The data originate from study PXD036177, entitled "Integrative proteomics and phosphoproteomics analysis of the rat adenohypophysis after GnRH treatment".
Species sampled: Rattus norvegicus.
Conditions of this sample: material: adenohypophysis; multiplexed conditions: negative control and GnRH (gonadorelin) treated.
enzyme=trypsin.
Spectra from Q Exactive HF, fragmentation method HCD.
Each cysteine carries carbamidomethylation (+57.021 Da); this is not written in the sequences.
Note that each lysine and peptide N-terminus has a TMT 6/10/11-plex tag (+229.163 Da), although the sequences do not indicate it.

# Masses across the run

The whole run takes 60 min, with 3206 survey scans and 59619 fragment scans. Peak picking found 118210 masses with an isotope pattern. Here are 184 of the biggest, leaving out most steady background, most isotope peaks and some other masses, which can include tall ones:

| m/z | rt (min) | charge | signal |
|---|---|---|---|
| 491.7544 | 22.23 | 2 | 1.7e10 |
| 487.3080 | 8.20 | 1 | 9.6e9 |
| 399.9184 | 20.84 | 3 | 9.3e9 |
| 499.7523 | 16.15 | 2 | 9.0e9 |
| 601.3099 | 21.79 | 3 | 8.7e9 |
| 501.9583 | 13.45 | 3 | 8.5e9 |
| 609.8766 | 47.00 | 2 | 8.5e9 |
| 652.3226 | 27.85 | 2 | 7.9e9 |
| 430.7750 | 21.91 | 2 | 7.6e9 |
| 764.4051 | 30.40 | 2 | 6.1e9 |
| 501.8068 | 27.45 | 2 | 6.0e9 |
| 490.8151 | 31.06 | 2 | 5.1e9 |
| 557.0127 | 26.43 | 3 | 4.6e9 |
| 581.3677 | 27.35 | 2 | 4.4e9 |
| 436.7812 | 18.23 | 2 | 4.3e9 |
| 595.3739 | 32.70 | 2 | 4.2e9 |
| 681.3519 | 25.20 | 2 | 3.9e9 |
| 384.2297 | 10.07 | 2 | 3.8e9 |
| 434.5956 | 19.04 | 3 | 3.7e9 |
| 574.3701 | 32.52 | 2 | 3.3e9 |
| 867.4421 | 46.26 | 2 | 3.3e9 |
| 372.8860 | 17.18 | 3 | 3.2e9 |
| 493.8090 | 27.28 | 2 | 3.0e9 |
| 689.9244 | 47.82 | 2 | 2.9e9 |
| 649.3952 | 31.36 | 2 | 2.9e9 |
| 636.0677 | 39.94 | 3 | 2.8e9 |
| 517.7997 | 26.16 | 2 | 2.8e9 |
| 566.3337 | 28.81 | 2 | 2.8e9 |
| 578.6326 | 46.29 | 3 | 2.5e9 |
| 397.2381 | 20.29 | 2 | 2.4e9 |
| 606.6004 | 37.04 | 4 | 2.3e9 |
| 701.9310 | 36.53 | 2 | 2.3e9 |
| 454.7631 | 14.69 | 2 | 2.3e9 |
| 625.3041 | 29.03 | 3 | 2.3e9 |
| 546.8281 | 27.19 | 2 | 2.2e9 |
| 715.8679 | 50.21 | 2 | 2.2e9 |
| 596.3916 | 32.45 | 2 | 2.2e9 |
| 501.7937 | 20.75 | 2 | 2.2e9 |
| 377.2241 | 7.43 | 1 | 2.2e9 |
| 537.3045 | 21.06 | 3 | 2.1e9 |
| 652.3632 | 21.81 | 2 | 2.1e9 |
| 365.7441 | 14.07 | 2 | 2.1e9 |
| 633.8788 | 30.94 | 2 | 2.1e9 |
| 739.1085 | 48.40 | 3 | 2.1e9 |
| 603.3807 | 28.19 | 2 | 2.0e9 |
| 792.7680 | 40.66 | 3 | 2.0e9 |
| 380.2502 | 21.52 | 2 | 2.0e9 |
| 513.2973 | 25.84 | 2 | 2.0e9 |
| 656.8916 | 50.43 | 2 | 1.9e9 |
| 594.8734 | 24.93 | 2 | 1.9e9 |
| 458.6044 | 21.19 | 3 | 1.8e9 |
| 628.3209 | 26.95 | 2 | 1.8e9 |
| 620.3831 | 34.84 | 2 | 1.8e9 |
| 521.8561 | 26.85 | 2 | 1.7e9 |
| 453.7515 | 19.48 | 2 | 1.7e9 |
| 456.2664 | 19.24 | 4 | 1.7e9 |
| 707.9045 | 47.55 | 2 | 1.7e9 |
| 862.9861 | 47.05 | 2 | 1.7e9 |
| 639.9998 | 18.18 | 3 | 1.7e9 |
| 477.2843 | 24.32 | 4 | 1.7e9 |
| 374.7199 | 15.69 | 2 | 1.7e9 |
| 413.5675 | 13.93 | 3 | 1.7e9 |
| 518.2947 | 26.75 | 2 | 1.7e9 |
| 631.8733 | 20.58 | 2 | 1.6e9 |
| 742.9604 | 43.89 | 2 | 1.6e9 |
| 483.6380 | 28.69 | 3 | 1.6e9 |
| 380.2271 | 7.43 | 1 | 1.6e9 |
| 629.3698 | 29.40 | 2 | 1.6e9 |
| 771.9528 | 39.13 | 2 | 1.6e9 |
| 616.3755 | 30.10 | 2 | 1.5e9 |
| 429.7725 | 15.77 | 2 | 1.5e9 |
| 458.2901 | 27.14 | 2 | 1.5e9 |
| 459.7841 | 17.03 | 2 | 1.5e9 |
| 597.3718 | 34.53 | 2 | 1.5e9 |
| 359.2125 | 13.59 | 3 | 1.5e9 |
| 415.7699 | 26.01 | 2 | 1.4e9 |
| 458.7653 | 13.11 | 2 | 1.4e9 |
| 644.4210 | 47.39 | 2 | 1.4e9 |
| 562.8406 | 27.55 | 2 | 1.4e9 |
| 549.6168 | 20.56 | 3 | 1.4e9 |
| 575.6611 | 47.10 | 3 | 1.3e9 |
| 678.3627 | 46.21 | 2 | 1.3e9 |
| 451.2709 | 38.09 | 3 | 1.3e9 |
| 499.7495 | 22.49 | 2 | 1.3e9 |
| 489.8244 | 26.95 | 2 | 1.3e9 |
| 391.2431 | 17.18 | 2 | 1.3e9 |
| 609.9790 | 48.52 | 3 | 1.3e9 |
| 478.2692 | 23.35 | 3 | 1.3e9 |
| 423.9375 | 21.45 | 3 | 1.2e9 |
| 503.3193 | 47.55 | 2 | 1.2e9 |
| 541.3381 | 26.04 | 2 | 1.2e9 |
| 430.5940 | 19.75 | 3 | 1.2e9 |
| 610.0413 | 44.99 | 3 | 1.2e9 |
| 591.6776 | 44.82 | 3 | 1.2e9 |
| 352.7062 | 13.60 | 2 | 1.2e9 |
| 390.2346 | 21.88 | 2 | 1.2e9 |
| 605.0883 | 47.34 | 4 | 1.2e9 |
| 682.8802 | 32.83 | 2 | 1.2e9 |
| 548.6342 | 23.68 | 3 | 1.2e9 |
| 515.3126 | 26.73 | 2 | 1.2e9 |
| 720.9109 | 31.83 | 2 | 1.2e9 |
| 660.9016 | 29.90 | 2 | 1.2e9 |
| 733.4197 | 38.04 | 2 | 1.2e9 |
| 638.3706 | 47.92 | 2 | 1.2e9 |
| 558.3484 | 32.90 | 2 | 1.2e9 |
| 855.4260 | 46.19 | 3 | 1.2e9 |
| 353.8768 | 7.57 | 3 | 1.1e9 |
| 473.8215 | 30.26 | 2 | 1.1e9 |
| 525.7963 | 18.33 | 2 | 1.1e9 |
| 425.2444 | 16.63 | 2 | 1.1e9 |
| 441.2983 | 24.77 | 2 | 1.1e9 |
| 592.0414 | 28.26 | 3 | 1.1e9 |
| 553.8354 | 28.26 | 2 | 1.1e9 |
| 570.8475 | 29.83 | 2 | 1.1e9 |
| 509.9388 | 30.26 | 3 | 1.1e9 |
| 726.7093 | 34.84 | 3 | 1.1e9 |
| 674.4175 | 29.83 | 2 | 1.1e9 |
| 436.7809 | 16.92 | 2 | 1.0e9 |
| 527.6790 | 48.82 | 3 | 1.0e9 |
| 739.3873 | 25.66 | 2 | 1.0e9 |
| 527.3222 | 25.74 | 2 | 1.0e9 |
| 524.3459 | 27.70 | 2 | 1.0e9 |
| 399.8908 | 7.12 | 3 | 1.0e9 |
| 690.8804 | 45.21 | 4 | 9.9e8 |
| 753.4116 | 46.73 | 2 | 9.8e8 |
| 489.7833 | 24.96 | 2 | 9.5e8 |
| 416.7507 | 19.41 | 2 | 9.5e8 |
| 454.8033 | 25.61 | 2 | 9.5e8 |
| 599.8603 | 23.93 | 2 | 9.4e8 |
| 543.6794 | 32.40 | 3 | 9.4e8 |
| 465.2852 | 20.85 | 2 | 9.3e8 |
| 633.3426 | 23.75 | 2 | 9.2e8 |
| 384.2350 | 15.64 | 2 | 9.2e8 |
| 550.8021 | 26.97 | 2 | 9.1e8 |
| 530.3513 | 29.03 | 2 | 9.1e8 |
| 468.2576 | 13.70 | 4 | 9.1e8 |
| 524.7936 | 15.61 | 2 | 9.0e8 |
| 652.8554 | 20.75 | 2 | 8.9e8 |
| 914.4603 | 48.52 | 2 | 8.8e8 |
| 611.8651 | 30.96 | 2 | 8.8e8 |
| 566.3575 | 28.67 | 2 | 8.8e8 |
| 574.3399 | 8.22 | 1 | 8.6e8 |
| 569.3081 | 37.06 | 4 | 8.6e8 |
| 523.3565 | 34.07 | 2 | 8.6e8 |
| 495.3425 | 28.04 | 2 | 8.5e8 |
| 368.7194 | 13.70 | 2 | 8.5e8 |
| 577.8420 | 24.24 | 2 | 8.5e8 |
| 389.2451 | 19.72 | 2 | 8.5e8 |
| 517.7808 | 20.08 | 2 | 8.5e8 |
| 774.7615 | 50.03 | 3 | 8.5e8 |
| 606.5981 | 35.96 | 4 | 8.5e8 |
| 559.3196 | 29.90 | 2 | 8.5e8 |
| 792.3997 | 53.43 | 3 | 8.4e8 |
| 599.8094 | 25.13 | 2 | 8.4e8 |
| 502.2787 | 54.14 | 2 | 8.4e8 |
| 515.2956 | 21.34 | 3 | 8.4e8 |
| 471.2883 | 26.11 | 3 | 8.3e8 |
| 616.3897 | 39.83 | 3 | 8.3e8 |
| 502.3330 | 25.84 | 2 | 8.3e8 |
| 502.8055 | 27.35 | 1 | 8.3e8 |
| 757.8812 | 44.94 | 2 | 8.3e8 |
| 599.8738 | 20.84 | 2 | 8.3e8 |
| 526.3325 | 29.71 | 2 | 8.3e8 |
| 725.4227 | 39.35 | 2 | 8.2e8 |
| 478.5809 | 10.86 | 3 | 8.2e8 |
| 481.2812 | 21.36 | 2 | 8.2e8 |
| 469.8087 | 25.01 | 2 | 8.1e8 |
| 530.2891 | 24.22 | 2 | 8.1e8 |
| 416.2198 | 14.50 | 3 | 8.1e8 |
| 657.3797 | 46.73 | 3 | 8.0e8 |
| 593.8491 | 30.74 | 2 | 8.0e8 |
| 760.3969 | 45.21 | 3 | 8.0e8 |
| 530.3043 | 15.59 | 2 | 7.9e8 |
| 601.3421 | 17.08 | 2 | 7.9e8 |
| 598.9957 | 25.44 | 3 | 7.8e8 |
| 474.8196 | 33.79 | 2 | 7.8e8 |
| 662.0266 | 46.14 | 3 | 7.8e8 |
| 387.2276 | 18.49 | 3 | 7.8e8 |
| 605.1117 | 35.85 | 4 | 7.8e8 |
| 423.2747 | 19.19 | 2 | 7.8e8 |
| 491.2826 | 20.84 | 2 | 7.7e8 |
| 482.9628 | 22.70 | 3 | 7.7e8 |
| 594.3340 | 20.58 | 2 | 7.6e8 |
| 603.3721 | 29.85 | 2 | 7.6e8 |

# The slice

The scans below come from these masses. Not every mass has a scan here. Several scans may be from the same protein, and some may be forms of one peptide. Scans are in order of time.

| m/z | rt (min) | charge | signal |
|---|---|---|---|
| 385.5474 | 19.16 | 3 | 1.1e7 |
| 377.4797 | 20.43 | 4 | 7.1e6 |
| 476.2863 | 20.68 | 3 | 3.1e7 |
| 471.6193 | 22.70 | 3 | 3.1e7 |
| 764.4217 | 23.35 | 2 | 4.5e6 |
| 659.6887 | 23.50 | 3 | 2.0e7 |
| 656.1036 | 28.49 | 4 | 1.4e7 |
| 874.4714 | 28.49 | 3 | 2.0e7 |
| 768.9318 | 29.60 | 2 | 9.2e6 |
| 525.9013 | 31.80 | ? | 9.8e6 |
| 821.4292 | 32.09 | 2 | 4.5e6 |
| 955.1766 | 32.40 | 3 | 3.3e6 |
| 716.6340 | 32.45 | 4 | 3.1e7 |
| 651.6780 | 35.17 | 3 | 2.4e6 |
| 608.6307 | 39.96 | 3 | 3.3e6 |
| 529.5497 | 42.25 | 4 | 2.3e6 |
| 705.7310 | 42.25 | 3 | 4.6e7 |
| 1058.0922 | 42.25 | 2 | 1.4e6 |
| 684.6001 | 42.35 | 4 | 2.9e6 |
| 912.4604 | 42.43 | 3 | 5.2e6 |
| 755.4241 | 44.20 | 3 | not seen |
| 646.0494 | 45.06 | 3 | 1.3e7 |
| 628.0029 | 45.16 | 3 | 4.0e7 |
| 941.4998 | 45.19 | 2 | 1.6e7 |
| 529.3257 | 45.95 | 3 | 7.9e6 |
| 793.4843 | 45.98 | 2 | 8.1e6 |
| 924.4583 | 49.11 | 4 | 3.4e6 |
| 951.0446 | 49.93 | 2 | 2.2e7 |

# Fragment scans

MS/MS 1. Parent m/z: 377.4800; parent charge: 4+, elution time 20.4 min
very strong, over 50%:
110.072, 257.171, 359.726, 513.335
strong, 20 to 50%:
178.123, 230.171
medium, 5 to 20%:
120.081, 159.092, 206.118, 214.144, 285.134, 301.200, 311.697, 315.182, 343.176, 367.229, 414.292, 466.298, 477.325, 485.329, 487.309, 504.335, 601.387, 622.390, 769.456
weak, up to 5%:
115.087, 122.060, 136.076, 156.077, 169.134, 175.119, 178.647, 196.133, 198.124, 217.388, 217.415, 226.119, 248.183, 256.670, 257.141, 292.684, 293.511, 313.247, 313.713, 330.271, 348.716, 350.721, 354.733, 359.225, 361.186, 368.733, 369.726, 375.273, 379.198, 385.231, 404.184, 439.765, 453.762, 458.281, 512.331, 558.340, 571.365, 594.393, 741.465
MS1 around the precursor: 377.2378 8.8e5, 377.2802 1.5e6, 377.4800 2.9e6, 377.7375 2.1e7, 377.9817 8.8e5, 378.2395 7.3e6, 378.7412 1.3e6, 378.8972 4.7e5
Best match: AIAHFHPQK
Conf.: 99%
Other possibilities: none close
Source protein: tRNA (uracil-5-)-methyltransferase homolog A (Trmt2a, A6JSH8)
Peaks accounted for: 504.34 (y2+), 601.39 (y3+), 301.20 (y3++), 369.73 (y4++), 414.29 (b2+), 485.33 (b3+), 622.39 (b4+), 311.70 (b4++), 769.46 (b5+), 385.23 (b5++), 453.76 (b6++), 487.31 (y2-NH3+), 292.68 (y3-NH3++), 594.39 (a4+), 741.47 (a5+), 110.07 (immonium H), 120.08 (immonium F), 230.17 (intact tag)

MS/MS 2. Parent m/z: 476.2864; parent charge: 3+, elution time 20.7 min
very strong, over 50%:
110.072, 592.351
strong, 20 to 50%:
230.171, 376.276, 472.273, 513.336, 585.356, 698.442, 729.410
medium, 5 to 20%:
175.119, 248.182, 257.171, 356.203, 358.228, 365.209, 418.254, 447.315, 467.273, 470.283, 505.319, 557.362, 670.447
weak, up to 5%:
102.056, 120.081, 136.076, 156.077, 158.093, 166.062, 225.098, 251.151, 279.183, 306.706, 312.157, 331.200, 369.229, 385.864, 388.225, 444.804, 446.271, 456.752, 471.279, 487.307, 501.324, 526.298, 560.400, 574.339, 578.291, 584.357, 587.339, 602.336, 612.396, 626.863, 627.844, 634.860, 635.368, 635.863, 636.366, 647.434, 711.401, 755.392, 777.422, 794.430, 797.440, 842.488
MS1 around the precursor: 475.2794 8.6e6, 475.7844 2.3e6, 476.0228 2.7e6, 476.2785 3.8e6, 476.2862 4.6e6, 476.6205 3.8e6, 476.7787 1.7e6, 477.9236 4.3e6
Best match: QNLLHSEK
Conf.: 99%
Other possibilities: none close
Source protein: Protein phosphatase 1 regulatory subunit 12A (Ppp1r12a, Q10728)
Peaks accounted for: 376.28 (y1+), 505.32 (y2+), 592.35 (y3+), 729.41 (y4+), 365.21 (y4++), 842.49 (y5+), 358.23 (b1+), 472.27 (b2+), 585.36 (b3+), 698.44 (b4+), 418.25 (b5++), 487.31 (y2-H2O+), 574.34 (y3-H2O+), 711.40 (y4-H2O+), 356.20 (y4-H2O++), 557.36 (a3+), 670.45 (a4+), 470.28 (p-H2O+++), 225.10 (int HS), 251.15 (int LH), 102.06 (immonium E), 110.07 (immonium H), 230.17 (intact tag)

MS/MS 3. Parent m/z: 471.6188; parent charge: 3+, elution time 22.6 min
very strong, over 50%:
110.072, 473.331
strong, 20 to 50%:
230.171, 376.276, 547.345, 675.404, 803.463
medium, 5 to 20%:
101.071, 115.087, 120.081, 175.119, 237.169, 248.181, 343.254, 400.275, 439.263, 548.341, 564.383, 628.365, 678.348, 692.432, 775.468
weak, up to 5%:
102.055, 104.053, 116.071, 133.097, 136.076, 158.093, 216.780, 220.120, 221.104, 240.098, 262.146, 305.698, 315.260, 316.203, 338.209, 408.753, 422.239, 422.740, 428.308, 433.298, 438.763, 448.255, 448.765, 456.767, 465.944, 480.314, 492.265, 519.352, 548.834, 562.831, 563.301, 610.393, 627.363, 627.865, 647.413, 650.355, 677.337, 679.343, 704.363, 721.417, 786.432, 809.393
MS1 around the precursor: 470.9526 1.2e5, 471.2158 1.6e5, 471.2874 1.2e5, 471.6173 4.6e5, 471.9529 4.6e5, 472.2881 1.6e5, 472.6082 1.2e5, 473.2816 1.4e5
Best match: IGFQQHPK
Conf.: 99%
Other possibilities: none close
Source protein: TP53-binding protein 1 (Tp53bp1, F1M842)
Peaks accounted for: 376.28 (y1+), 473.33 (y2+), 237.17 (y2++), 610.39 (y3+), 305.70 (y3++), 343.25 (b1+), 400.28 (b2+), 547.35 (b3+), 675.40 (b4+), 803.46 (b5+), 721.42 (y4-NH3+), 786.43 (b5-NH3+), 315.26 (a1+), 519.35 (a3+), 647.41 (a4+), 775.47 (a5+), 465.94 (p-NH3+++), 101.07 (immonium Q), 110.07 (immonium H), 120.08 (immonium F), 230.17 (intact tag)

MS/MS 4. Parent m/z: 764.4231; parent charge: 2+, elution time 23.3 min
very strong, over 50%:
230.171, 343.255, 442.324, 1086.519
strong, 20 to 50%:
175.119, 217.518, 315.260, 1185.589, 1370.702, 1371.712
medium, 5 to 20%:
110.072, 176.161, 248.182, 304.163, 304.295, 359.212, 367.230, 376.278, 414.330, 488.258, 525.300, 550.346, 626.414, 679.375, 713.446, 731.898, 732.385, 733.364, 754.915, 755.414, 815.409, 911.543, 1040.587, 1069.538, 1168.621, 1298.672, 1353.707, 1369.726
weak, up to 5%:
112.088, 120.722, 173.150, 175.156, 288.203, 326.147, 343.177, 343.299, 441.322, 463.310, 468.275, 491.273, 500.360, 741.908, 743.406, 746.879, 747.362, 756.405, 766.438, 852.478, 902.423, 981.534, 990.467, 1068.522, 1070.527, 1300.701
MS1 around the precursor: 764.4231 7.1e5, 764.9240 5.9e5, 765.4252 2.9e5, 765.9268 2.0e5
Best match: IVPSSPTEQGQR
Conf.: 99%
Other possibilities: none close
Source protein: TP53-binding protein 1 (Tp53bp1, F1M842)
Peaks accounted for: 175.12 (y1+), 488.26 (y4+), 815.41 (y7+), 902.42 (y8+), 1086.52 (y10+), 1185.59 (y11+), 343.26 (b1+), 442.32 (b2+), 626.41 (b4+), 713.45 (b5+), 911.54 (b7+), 1040.59 (b8+), 1353.71 (b11+), 343.18 (y3-NH3+), 1068.52 (y10-H2O+), 315.26 (a1+), 414.33 (a2+), 755.41 (p-H2O++), 112.09 (immonium R-NH3), 230.17 (intact tag)

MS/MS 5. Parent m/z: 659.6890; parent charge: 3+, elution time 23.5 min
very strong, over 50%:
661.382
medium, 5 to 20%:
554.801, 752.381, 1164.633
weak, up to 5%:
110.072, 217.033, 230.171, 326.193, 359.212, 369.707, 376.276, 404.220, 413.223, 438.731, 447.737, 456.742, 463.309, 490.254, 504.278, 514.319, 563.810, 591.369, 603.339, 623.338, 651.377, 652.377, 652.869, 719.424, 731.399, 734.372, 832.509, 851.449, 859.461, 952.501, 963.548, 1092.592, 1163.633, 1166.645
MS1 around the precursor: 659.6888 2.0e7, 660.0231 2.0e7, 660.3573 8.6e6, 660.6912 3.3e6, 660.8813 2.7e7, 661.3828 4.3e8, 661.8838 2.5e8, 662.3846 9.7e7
Best match: GGGLHSSSLTVECSK
Conf.: 99%
Other possibilities: none close
Source protein: TP53-binding protein 1 (Tp53bp1, F1M842)
Peaks accounted for: 376.28 (y1+), 463.31 (y2+), 623.34 (y3+), 752.38 (y4+), 851.45 (y5+), 952.50 (y6+), 514.32 (b4+), 651.38 (b5+), 326.19 (b5++), 369.71 (b6++), 413.22 (b7++), 456.74 (b8++), 563.81 (b10++), 734.37 (y4-H2O+), 404.22 (b7-H2O++), 447.74 (b8-H2O++), 504.28 (b9-H2O++), 554.80 (b10-H2O++), 110.07 (immonium H), 230.17 (intact tag)

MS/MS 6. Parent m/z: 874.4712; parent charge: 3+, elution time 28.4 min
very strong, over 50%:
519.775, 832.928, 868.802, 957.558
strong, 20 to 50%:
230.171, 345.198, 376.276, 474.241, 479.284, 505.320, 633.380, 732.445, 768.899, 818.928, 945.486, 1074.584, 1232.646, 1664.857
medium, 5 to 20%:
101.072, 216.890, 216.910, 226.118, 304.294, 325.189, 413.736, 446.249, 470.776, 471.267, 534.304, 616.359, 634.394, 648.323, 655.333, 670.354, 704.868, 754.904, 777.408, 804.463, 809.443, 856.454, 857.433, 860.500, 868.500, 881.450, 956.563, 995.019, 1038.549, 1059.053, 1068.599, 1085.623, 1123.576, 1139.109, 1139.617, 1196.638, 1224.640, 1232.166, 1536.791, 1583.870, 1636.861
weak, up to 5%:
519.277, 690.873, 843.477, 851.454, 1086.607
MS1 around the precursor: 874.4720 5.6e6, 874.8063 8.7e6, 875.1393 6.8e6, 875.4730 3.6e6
Best match: DEPVRPDQELQQPQVQEK
Conf.: 99%
Other possibilities: none close
Source protein: TP53-binding protein 1 (Tp53bp1, F1M842)
Peaks accounted for: 376.28 (y1+), 505.32 (y2+), 633.38 (y3+), 732.45 (y4+), 860.50 (y5+), 957.56 (y6+), 479.28 (y6++), 1085.62 (y7+), 1583.87 (y11+), 1074.58 (y16++), 1139.11 (y17++), 345.20 (b1+), 474.24 (b2+), 413.74 (b5++), 1038.55 (b7+), 519.78 (b7++), 648.32 (b9++), 704.87 (b10++), 1536.79 (b11+), 768.90 (b11++), 1664.86 (b12+), 832.93 (b12++), 881.45 (b13++), 945.49 (b14++), 995.02 (b15++), 1059.05 (b16++), 1123.58 (b17++), 616.36 (y3-NH3+), 843.48 (y5-NH3+), 1068.60 (y7-NH3+), 534.30 (y7-H2O++), 1196.64 (y8-NH3+), 809.44 (b5-NH3+), 446.25 (a2+), 1636.86 (a12+), 868.80 (p-NH3+++), 226.12 (int QP), 325.19 (int PQV), 101.07 (immonium Q), 230.17 (intact tag), 1139.62 (y17++ M+1)

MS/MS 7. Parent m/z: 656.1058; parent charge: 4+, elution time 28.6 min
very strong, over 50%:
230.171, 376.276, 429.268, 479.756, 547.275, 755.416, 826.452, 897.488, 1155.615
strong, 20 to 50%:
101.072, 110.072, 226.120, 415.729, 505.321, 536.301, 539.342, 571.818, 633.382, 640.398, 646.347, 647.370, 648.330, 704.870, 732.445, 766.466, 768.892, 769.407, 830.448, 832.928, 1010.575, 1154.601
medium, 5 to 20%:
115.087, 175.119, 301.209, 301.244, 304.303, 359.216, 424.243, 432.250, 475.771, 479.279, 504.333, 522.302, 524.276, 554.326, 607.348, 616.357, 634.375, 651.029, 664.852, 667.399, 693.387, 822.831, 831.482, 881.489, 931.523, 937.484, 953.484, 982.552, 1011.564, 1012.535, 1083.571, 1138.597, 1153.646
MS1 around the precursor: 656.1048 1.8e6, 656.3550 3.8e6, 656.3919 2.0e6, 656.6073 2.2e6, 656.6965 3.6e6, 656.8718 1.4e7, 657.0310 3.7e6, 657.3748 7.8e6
Same neutral mass as scan 6, at another charge and at about the same time. Shared peaks include that scan's b10++, b11++, b12++, y1+, y2+, y3+, y4+ and y6++.
Best match: DEPVRPDQELQQPQVQEK
Conf.: 99%
Other possibilities: none close
Source protein: TP53-binding protein 1 (Tp53bp1, F1M842)
Peaks accounted for: 376.28 (y1+), 505.32 (y2+), 633.38 (y3+), 732.45 (y4+), 479.28 (y6++), 607.35 (y8++), 826.45 (b5+), 648.33 (b9++), 704.87 (b10++), 768.89 (b11++), 832.93 (b12++), 616.36 (y3-NH3+), 101.07 (immonium Q), 230.17 (intact tag)
Likely also present: AMDVYQK (2+, m/z 656.87): 432.25 (b2+), 504.33 (y2+), 547.28 (b3+), 646.35 (b4+), 667.40 (y3+), 766.47 (y4+), 1012.54 (y6+)

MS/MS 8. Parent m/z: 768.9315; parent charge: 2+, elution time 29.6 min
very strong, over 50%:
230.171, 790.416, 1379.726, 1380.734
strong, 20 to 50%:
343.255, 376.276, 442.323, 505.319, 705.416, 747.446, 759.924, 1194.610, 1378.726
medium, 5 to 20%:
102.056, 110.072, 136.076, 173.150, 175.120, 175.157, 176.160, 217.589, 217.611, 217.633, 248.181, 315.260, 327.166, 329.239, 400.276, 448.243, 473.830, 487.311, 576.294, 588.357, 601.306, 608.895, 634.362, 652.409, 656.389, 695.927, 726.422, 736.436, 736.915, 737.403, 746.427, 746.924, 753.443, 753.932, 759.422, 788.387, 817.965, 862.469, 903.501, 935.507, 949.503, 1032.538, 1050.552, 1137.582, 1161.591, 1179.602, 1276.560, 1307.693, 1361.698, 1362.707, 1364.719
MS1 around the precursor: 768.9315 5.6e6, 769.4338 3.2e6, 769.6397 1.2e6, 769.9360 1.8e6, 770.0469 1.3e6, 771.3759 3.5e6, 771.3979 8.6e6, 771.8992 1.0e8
Best match: LGSTSDIEEK
Conf.: 99%
Other possibilities: none close
Source protein: Protein phosphatase 1 regulatory subunit 12A (Ppp1r12a, Q10728)
Peaks accounted for: 376.28 (y1+), 505.32 (y2+), 634.36 (y3+), 747.45 (y4+), 862.47 (y5+), 949.50 (y6+), 1050.55 (y7+), 1137.58 (y8+), 1194.61 (y9+), 343.26 (b1+), 400.28 (b2+), 487.31 (b3+), 588.36 (b4+), 790.42 (b6+), 903.50 (b7+), 1032.54 (b8+), 1161.59 (b9+), 315.26 (a1+), 759.92 (p-H2O++), 102.06 (immonium E), 230.17 (intact tag)

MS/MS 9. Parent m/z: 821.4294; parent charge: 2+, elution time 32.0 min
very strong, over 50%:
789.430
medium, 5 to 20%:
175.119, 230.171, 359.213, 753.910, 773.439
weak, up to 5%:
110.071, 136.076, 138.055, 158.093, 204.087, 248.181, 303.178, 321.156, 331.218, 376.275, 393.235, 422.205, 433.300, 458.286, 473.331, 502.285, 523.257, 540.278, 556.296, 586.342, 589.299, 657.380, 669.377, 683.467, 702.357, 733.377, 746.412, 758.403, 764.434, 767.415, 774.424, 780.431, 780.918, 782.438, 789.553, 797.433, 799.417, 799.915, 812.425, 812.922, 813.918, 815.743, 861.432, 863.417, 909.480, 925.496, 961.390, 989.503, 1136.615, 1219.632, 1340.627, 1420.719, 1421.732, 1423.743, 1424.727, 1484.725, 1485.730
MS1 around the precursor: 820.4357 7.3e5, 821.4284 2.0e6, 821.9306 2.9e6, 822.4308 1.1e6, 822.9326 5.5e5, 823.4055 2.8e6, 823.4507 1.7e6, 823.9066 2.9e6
Best match: EM[Oxidation]NIQQLTTYR
Conf.: 99%
Other possibilities: none close
Source protein: Calretinin (Calb2, P47728)
Peaks accounted for: 175.12 (y1+), 540.28 (y4+), 909.48 (y7+), 1136.62 (y9+), 359.21 (b1+), 733.38 (b4+), 861.43 (b5+), 989.50 (b6+), 158.09 (y1-NH3+), 321.16 (y2-NH3+), 422.21 (y3-NH3+), 523.26 (y4-NH3+), 556.30 (b3-CH4SO+), 669.38 (b4-CH4SO+), 797.43 (b5-CH4SO+), 925.50 (b6-CH4SO+), 331.22 (a1+), 789.43 (p-CH4SO++), 812.43 (p-H2O++), 812.92 (p-NH3++), 136.08 (immonium Y), 230.17 (intact tag)

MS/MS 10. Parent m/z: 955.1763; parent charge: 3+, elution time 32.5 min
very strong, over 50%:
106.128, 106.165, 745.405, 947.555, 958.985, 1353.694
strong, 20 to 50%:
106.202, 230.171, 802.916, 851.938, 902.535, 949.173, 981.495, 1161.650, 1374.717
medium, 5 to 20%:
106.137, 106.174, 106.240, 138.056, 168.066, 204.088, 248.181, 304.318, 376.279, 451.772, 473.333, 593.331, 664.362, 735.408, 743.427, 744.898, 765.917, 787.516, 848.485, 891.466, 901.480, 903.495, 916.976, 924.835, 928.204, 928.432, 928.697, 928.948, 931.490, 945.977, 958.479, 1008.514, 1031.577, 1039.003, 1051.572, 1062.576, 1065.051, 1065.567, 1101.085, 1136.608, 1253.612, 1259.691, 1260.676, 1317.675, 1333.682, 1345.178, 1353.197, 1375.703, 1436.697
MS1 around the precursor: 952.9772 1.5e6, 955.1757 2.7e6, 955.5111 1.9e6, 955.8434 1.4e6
Best match: AKEDEVEDRGDVDVLAAGCK
Conf.: 99%
Other possibilities: none close
Source protein: TP53-binding protein 1 (Tp53bp1, F1M842)
Peaks accounted for: 376.28 (y1+), 593.33 (y3+), 664.36 (y4+), 735.41 (y5+), 848.49 (y6+), 947.56 (y7+), 1062.58 (y8+), 1161.65 (y9+), 1333.68 (y11+), 745.41 (y12++), 802.92 (y13++), 916.98 (y15++), 981.50 (y16++), 1039.00 (y17++), 787.52 (b3+), 902.54 (b4+), 451.77 (b4++), 1031.58 (b5+), 1259.69 (b7+), 1374.72 (b8+), 765.92 (b9++), 851.94 (b11++), 901.48 (b12++), 958.99 (b13++), 1008.51 (b14++), 1065.05 (b15++), 949.17 (p-H2O+++), 230.17 (intact tag)

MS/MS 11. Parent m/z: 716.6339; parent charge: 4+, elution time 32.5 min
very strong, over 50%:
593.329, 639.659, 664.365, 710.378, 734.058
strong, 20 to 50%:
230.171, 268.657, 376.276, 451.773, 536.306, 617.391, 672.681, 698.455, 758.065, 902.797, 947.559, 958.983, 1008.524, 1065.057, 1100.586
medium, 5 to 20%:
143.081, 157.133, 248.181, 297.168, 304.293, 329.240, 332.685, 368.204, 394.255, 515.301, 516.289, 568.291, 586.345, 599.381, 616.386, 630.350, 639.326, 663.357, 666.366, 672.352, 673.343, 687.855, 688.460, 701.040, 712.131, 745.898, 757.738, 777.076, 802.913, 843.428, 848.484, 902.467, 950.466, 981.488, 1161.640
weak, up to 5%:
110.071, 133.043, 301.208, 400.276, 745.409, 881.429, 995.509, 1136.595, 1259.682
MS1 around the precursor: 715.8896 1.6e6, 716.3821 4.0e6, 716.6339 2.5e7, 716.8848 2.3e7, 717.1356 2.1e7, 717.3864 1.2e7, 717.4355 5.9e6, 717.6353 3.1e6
The same neutral mass as scan 10, in a different charge state and at about the same time. Shared peaks include scan 10's y3+, y4+, y6+, y7+, y9+, y12++, y13++ and y16++.
Best match: AKEDEVEDRGDVDVLAAGCK
Conf.: 99%
Other possibilities: none close
Source protein: TP53-binding protein 1 (Tp53bp1, F1M842)
Peaks accounted for: 376.28 (y1+), 536.31 (y2+), 268.66 (y2++), 593.33 (y3+), 297.17 (y3++), 664.37 (y4+), 332.69 (y4++), 368.20 (y5++), 848.48 (y6+), 947.56 (y7+), 1161.64 (y9+), 745.41 (y12++), 802.91 (y13++), 981.49 (y16++), 301.21 (b1+), 394.26 (b3++), 451.77 (b4++), 516.29 (b5++), 1259.68 (b7+), 630.35 (b7++), 687.86 (b8++), 568.29 (b11+++), 958.98 (b13++), 639.66 (b13+++), 1008.52 (b14++), 672.68 (b14+++), 1065.06 (b15++), 710.38 (b15+++), 1100.59 (b16++), 734.06 (b16+++), 757.74 (b17+++), 843.43 (b11-NH3++), 950.47 (b13-NH3++), 712.13 (p-H2O++++), 143.08 (int AA), 133.04 (immonium C(cam)), 230.17 (intact tag)

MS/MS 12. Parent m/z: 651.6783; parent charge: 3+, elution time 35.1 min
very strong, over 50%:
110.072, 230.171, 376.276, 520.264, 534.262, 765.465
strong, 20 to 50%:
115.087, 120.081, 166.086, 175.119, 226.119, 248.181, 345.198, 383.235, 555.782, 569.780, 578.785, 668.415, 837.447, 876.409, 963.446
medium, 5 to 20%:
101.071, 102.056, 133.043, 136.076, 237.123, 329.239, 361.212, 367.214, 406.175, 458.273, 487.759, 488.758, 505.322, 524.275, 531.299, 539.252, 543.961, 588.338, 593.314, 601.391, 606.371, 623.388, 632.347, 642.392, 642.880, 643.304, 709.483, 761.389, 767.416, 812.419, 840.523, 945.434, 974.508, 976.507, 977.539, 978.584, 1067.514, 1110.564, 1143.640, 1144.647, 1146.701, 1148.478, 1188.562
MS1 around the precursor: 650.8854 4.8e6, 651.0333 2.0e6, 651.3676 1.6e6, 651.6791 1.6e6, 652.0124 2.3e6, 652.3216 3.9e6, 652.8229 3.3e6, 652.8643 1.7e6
Best match: N[Deamidated]SVTEDSPQPPLPSVR
Conf.: 99%
Other possibilities: none close
Source protein: TP53-binding protein 1 (Tp53bp1, F1M842)
Peaks accounted for: 175.12 (y1+), 458.27 (y4+), 668.42 (y6+), 765.47 (y7+), 383.24 (y7++), 345.20 (b1+), 531.30 (b3+), 632.35 (b4+), 761.39 (b5+), 876.41 (b6+), 963.45 (b7+), 1188.56 (b9+), 945.43 (b7-H2O+), 101.07 (immonium Q), 102.06 (immonium E), 230.17 (intact tag)

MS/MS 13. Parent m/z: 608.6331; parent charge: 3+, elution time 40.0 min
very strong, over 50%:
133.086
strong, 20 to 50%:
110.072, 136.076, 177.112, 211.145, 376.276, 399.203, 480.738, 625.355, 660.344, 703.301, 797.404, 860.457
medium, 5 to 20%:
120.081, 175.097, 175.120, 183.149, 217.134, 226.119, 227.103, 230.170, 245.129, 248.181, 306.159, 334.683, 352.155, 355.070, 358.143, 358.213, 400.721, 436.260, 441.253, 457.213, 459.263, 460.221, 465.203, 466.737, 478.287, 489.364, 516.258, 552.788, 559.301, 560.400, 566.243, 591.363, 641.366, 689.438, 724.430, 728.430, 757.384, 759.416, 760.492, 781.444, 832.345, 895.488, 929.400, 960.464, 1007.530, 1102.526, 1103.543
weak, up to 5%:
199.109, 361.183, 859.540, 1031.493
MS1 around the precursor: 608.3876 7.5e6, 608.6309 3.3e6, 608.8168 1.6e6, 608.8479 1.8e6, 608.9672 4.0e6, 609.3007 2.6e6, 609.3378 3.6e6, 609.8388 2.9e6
Best match: TFFVGNPEHMEMR
Conf.: 99%
Other possibilities: none close
Source protein: Prolyl 3-hydroxylase 1 (P3h1, Q9R1J8)
Peaks accounted for: 175.12 (y1+), 306.16 (y2+), 566.24 (y4+), 703.30 (y5+), 352.16 (y5++), 832.35 (y6+), 929.40 (y7+), 465.20 (y7++), 478.29 (b2+), 625.36 (b3+), 724.43 (b4+), 781.44 (b5+), 895.49 (b6+), 110.07 (immonium H), 120.08 (immonium F), 230.17 (intact tag)

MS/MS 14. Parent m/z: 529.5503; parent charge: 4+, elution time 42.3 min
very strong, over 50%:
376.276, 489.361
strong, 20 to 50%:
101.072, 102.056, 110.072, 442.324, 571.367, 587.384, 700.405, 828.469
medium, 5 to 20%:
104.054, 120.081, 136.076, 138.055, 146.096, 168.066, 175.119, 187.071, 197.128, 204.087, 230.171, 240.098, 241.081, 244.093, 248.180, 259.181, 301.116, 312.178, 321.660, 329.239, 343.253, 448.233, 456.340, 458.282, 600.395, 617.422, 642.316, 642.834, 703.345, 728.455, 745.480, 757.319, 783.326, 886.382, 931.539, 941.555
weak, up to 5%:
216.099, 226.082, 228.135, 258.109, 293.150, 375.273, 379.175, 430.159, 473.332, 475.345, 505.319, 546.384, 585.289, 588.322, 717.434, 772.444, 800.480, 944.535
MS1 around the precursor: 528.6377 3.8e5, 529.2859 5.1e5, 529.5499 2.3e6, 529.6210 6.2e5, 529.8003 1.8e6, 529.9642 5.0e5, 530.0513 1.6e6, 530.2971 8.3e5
Best match: VLEEQINEGEQQLK
Conf.: 99%
Other possibilities: none close
Source protein: Sorting nexin 4 (Snx4, E9PU13)
Peaks accounted for: 376.28 (y1+), 489.36 (y2+), 617.42 (y3+), 745.48 (y4+), 931.54 (y6+), 329.24 (b1+), 442.32 (b2+), 571.37 (b3+), 700.41 (b4+), 828.47 (b5+), 941.56 (b6+), 600.40 (y3-NH3+), 728.46 (y4-NH3+), 187.07 (int EG), 216.10 (int NE-CO), 226.08 (int NE-H2O), 228.14 (int IN), 240.10 (int EQ-H2O), 244.09 (int NE), 258.11 (int EQ), 301.12 (int NEG), 430.16 (int NEGE), 101.07 (immonium Q), 102.06 (immonium E), 230.17 (intact tag)

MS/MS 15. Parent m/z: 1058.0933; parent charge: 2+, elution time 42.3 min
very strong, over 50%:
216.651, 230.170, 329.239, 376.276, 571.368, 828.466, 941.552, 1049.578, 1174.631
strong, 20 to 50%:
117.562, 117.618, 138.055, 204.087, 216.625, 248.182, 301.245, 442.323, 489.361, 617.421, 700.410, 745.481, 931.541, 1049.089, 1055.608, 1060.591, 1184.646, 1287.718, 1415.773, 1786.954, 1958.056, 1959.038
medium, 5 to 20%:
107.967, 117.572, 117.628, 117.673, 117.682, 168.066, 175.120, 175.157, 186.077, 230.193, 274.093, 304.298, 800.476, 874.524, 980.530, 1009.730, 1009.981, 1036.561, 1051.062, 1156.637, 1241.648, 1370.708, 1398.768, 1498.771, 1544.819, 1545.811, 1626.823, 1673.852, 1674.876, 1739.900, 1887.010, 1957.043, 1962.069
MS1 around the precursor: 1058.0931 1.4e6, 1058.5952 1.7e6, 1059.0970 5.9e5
The same neutral mass as scan 14, in a different charge state and at about the same time. Shared peaks include scan 14's b4+, b5+, b6+, y1+, y2+, y3+, y4+ and y6+.
Best match: VLEEQINEGEQQLK
Conf.: 99%
Other possibilities: none close
Source protein: Sorting nexin 4 (Snx4, E9PU13)
Peaks accounted for: 376.28 (y1+), 489.36 (y2+), 617.42 (y3+), 745.48 (y4+), 874.52 (y5+), 931.54 (y6+), 1060.59 (y7+), 1174.63 (y8+), 1287.72 (y9+), 1415.77 (y10+), 1544.82 (y11+), 1673.85 (y12+), 1786.95 (y13+), 329.24 (b1+), 442.32 (b2+), 571.37 (b3+), 700.41 (b4+), 828.47 (b5+), 941.55 (b6+), 1055.61 (b7+), 1184.65 (b8+), 1241.65 (b9+), 1370.71 (b10+), 1498.77 (b11+), 1626.82 (b12+), 1739.90 (b13+), 1156.64 (y8-H2O+), 1398.77 (y10-NH3+), 301.25 (a1+), 800.48 (a5+), 1049.09 (p-H2O++), 1049.58 (p-NH3++), 230.17 (intact tag), 1545.81 (y11+ M+1)

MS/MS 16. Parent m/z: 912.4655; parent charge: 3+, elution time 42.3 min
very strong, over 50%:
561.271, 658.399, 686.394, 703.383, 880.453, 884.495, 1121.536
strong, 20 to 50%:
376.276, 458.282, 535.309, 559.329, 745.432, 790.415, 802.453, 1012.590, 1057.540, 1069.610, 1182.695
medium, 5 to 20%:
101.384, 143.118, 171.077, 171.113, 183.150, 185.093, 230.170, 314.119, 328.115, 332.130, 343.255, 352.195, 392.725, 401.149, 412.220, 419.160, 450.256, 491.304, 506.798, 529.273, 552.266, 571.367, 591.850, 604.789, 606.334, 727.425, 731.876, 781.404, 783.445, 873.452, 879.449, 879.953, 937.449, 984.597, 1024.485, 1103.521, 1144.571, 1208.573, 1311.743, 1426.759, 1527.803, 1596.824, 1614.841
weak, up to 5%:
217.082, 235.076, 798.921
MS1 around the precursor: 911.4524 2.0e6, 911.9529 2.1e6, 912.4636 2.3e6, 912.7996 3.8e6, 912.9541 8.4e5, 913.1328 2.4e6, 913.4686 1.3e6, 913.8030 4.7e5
Best match: ETVVSGPLGIEDTSPSM[Oxidation]SPDDK
Conf.: 99%
Other possibilities: none close
Source protein: TP53-binding protein 1 (Tp53bp1, F1M842)
Peaks accounted for: 376.28 (y1+), 491.30 (y2+), 606.33 (y3+), 703.38 (y4+), 352.20 (y4++), 790.42 (y5+), 937.45 (y6+), 1024.49 (y7+), 1121.54 (y8+), 561.27 (y8++), 1208.57 (y9+), 604.79 (y9++), 559.33 (b3+), 658.40 (b4+), 745.43 (b5+), 802.45 (b6+), 1012.59 (b8+), 1069.61 (b9+), 1182.70 (b10+), 1311.74 (b11+), 1426.76 (b12+), 1527.80 (b13+), 1614.84 (b14+), 873.45 (y6-CH4SO+), 1057.54 (y8-CH4SO+), 1103.52 (y8-H2O+), 529.27 (y8-CH4SO++), 552.27 (y8-H2O++), 1144.57 (y9-CH4SO+), 727.43 (b5-H2O+), 1596.82 (b14-H2O+), 984.60 (a8+), 143.12 (int LG-CO), 171.11 (int LG), 185.09 (int SP), 217.08 (int DT), 235.08 (int SM[Oxidation]), 314.12 (int PSM[Oxidation]-H2O), 328.12 (int PDD), 332.13 (int PSM[Oxidation]), 419.16 (int SPSM[Oxidation]), 230.17 (intact tag)

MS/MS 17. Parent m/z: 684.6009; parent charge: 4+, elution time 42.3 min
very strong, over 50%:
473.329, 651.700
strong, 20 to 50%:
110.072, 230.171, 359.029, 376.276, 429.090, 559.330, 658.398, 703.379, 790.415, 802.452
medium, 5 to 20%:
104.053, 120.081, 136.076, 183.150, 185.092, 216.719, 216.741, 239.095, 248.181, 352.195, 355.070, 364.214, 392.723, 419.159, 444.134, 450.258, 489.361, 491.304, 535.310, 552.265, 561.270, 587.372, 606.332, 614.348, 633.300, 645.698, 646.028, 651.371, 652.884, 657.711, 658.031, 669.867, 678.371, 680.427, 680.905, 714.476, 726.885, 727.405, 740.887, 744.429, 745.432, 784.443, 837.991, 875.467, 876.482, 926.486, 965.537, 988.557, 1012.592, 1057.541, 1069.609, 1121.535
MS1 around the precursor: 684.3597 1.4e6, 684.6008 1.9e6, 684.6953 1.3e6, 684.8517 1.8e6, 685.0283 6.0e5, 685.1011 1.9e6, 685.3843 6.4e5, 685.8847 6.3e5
The same neutral mass as scan 16, in a different charge state and at about the same time. The peaks in common include that scan's y1+, y2+, y3+, y4+, y4++, y5+, y8+ and y8++.
Best match: ETVVSGPLGIEDTSPSM[Oxidation]SPDDK
Conf.: 99%
Other possibilities: none close
Source protein: TP53-binding protein 1 (Tp53bp1, F1M842)
Peaks accounted for: 376.28 (y1+), 491.30 (y2+), 606.33 (y3+), 703.38 (y4+), 352.20 (y4++), 790.42 (y5+), 1121.54 (y8+), 561.27 (y8++), 559.33 (b3+), 658.40 (b4+), 745.43 (b5+), 802.45 (b6+), 1012.59 (b8+), 1069.61 (b9+), 1057.54 (y8-CH4SO+), 552.27 (y8-H2O++), 784.44 (b6-H2O+), 419.16 (int SPSM[Oxidation]), 104.05 (immonium M), 230.17 (intact tag)

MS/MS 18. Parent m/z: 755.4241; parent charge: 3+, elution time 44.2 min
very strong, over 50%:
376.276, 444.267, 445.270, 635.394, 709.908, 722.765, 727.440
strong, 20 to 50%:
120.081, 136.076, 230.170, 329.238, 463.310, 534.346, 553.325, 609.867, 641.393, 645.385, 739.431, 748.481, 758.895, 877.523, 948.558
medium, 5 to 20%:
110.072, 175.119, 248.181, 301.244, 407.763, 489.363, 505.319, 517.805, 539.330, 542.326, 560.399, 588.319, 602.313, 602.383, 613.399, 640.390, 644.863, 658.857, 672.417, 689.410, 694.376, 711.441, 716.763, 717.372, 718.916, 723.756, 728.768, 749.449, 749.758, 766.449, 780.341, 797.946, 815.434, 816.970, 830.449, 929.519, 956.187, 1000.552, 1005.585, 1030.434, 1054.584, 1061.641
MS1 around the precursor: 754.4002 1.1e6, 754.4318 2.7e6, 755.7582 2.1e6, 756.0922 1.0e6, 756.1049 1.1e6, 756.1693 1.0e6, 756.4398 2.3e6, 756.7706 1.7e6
Best match: KTGS[Phospho]YGALAEITASK
Conf.: 95%
Other possibilities: none close
Source protein: Protein phosphatase 1 regulatory subunit 12A (Ppp1r12a, Q10728)
Peaks accounted for: 376.28 (y1+), 463.31 (y2+), 534.35 (y3+), 635.39 (y4+), 748.48 (y5+), 877.52 (y6+), 948.56 (y7+), 1061.64 (y8+), 602.31 (b7++), 658.86 (b8++), 694.38 (b9++), 758.90 (b10++), 815.43 (b11++), 407.76 (b4-H3PO4++), 517.81 (b6-H3PO4++), 553.33 (b7-H3PO4++), 609.87 (b8-H3PO4++), 645.39 (b9-H3PO4++), 709.91 (b10-H3PO4++), 766.45 (b11-H3PO4++), 816.97 (b12-H3PO4++), 722.77 (p-H3PO4+++), 136.08 (immonium Y), 230.17 (intact tag)

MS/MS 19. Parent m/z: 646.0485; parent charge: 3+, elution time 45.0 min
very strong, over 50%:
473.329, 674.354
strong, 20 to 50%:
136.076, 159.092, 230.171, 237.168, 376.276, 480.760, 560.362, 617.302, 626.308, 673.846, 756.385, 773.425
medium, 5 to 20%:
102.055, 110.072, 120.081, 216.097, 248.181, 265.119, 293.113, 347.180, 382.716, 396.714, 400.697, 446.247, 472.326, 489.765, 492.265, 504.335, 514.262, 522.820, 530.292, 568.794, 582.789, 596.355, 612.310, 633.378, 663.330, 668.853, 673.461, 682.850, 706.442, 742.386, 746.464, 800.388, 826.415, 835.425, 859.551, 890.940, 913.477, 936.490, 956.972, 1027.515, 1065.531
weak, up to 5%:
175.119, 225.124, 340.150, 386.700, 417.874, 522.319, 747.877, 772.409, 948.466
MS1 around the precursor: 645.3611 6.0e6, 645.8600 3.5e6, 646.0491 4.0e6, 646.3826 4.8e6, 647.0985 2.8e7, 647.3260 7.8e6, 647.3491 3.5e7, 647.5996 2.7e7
Best match: unknown

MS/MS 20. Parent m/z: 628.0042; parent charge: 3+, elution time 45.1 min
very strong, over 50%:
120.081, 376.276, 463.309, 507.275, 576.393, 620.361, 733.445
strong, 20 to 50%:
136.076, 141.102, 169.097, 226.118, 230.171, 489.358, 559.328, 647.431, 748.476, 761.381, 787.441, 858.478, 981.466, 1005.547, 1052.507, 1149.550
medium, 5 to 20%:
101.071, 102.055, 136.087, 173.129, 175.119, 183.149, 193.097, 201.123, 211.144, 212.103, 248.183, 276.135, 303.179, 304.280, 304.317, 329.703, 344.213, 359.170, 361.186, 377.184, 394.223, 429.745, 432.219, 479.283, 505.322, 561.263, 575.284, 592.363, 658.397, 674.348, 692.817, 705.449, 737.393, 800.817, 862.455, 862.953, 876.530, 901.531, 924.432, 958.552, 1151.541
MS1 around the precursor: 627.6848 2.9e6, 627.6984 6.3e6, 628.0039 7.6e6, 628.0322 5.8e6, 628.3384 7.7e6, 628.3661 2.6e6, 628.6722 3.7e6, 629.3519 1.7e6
Best match: NYLLPAGYSLEEQR
Conf.: 99%
Other possibilities: none close
Source protein: TP53-binding protein 1 (Tp53bp1, F1M842)
Peaks accounted for: 175.12 (y1+), 303.18 (y2+), 432.22 (y3+), 561.26 (y4+), 674.35 (y5+), 761.38 (y6+), 924.43 (y7+), 981.47 (y8+), 1052.51 (y9+), 1149.55 (y10+), 575.28 (y10++), 344.21 (b1+), 507.28 (b2+), 620.36 (b3+), 733.45 (b4+), 901.53 (b6+), 958.55 (b7+), 479.28 (a2+), 592.36 (a3+), 705.45 (a4+), 141.10 (int PA-CO), 169.10 (int PA), 173.13 (int SL-CO), 183.15 (int LP-CO), 201.12 (int SL), 211.14 (int LP), 226.12 (int PAG), 101.07 (immonium Q), 102.06 (immonium E), 136.08 (immonium Y), 230.17 (intact tag)

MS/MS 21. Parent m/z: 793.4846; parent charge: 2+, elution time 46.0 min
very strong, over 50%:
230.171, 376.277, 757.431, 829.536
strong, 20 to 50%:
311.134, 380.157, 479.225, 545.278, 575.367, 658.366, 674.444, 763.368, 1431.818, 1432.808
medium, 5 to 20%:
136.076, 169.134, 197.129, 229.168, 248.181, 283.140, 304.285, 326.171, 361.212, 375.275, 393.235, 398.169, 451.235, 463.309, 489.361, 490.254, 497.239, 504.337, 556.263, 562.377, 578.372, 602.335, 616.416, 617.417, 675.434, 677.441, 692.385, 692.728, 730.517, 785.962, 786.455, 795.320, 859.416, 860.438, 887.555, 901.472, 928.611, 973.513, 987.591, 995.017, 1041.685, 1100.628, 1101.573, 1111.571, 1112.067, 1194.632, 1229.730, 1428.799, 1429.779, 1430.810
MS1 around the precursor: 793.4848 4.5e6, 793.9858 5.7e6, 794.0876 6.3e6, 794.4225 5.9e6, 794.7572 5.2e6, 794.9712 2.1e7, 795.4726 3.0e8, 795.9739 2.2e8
Best match: AEDLVPGLVSK
Conf.: 99%
Other possibilities: none close
Source protein: tRNA (uracil-5-)-methyltransferase homolog A (Trmt2a, A6JSH8)
Peaks accounted for: 376.28 (y1+), 463.31 (y2+), 562.38 (y3+), 829.54 (y6+), 928.61 (y7+), 1041.69 (y8+), 545.28 (b3+), 658.37 (b4+), 757.43 (b5+), 230.17 (intact tag)

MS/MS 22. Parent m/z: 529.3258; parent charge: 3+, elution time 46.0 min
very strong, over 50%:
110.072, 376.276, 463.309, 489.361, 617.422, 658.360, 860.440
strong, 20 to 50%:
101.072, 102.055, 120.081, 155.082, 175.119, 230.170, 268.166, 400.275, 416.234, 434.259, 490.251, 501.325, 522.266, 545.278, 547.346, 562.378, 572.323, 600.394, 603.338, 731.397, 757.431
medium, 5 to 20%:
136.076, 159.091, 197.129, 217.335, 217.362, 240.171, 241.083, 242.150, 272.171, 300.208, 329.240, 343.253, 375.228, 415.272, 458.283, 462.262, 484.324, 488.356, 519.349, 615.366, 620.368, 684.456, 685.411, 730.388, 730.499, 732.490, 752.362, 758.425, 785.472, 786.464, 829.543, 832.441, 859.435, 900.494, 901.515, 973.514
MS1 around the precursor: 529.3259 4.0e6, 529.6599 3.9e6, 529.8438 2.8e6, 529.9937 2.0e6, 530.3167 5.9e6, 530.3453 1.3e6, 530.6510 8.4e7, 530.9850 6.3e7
Same neutral mass as scan 21, in a different charge state and at about the same time. The peaks in common include scan 21's b3+, b4+, b5+, y1+, y2+, y3+ and y6+.
Best match: AEDLVPGLVSK
Conf.: 98%
Other possibilities: none close
Source protein: tRNA (uracil-5-)-methyltransferase homolog A (Trmt2a, A6JSH8)
Peaks accounted for: 376.28 (y1+), 463.31 (y2+), 562.38 (y3+), 732.49 (y5+), 829.54 (y6+), 415.27 (y6++), 545.28 (b3+), 658.36 (b4+), 757.43 (b5+), 268.17 (int PGL), 102.06 (immonium E), 230.17 (intact tag)

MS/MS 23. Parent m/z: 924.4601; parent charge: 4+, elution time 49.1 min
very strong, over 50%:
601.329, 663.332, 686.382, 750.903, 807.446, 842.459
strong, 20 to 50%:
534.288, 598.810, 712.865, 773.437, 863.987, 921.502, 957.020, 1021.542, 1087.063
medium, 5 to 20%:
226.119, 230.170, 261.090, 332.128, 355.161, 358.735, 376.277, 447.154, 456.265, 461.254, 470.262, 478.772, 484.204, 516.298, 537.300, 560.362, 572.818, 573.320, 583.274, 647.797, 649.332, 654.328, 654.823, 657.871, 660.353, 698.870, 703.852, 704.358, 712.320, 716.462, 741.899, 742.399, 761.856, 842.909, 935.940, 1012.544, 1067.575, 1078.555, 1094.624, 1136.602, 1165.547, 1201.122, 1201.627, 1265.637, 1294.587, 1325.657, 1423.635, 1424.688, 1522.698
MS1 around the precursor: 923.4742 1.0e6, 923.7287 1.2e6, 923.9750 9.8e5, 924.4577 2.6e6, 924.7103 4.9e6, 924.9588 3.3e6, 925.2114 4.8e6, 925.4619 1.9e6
Best match: ASQGSLS[Phospho]PQEEVMEADLLEGLGANQDRPSK
Conf.: 98%
Other possibilities: none close
Source protein: TP53-binding protein 1 (Tp53bp1, F1M842)
Peaks accounted for: 376.28 (y1+), 560.36 (y3+), 716.46 (y4+), 358.74 (y4++), 537.30 (y7++), 572.82 (y8++), 601.33 (y9++), 657.87 (y10++), 686.38 (y11++), 750.90 (y12++), 807.45 (y13++), 863.99 (y14++), 921.50 (y15++), 957.02 (y16++), 1021.54 (y17++), 1087.06 (y18++), 1136.60 (y19++), 1201.12 (y20++), 1265.64 (y21++), 516.30 (b3+), 573.32 (b4+), 660.35 (b5+), 773.44 (b6+), 1165.55 (b9+), 1294.59 (b10+), 1423.64 (b11+), 1522.70 (b12+), 741.90 (y12-H2O++), 1012.54 (y17-H2O++), 1078.56 (y18-NH3++), 842.46 (b7-H3PO4+), 1067.58 (b9-H3PO4+), 1325.66 (b11-H3PO4+), 226.12 (int PQ), 261.09 (int ME), 332.13 (int MEA), 355.16 (int PQE), 447.15 (int MEAD), 484.20 (int PQEE), 583.27 (int PQEEV), 230.17 (intact tag), 742.40 (y12-H2O++ M+1), 1201.63 (y20++ M+1)

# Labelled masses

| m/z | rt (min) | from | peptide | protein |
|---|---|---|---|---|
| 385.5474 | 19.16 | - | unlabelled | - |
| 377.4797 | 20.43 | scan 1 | AIAHFHPQK | Trmt2a |
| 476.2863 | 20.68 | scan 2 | QNLLHSEK | Ppp1r12a |
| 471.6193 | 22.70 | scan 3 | IGFQQHPK | Tp53bp1 |
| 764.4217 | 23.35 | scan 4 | IVPSSPTEQGQR | Tp53bp1 |
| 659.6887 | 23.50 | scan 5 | GGGLHSSSLTVECSK | Tp53bp1 |
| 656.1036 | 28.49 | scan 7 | DEPVRPDQELQQPQVQEK | Tp53bp1 |
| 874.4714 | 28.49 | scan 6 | DEPVRPDQELQQPQVQEK | Tp53bp1 |
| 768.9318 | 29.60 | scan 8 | LGSTSDIEEK | Ppp1r12a |
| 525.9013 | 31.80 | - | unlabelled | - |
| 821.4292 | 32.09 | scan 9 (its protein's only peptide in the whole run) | EM[Oxidation]NIQQLTTYR | Calb2 (rests on one peptide) |
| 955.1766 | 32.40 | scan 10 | AKEDEVEDRGDVDVLAAGCK | Tp53bp1 |
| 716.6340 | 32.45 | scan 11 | AKEDEVEDRGDVDVLAAGCK | Tp53bp1 |
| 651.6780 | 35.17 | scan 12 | N[Deamidated]SVTEDSPQPPLPSVR | Tp53bp1 |
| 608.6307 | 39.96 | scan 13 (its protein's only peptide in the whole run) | TFFVGNPEHMEMR | P3h1 (rests on one peptide) |
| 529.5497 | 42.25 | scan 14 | VLEEQINEGEQQLK | Snx4 |
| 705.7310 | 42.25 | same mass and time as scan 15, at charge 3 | VLEEQINEGEQQLK | Snx4 |
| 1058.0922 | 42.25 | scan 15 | VLEEQINEGEQQLK | Snx4 |
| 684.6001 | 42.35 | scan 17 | ETVVSGPLGIEDTSPSM[Oxidation]SPDDK | Tp53bp1 |
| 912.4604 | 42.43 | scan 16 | ETVVSGPLGIEDTSPSM[Oxidation]SPDDK | Tp53bp1 |
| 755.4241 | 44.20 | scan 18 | KTGS[Phospho]YGALAEITASK | Ppp1r12a |
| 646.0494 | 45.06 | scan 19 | unlabelled | - |
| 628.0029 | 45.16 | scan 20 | NYLLPAGYSLEEQR | Tp53bp1 |
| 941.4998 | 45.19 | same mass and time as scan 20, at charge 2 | NYLLPAGYSLEEQR | Tp53bp1 |
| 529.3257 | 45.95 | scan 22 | AEDLVPGLVSK | Trmt2a |
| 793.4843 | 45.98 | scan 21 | AEDLVPGLVSK | Trmt2a |
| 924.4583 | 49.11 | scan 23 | ASQGSLS[Phospho]PQEEVMEADLLEGLGANQDRPSK | Tp53bp1 |
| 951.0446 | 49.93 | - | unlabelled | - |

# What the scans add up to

- Scans 1, 21 and 22: 2 peptides of tRNA (uracil-5-)-methyltransferase homolog A (Trmt2a, A6JSH8). These scans cover residues 319-327 and 480-490 of its 615 residues.
- Scans 2, 8 and 18: 3 peptides of Protein phosphatase 1 regulatory subunit 12A (Ppp1r12a, Q10728). These scans cover residues 287-294, 442-456 and 505-514 of its 1032 residues.
- Scans 3, 4, 5, 6, 7, 10, 11, 12, 16, 17, 20 and 23: 9 peptides of TP53-binding protein 1 (Tp53bp1, F1M842). These scans cover residues 380-391, 479-493, 587-606, 825-858, 1112-1141, 1413-1434, 1845-1858 and 1957-1964 of its 1972 residues.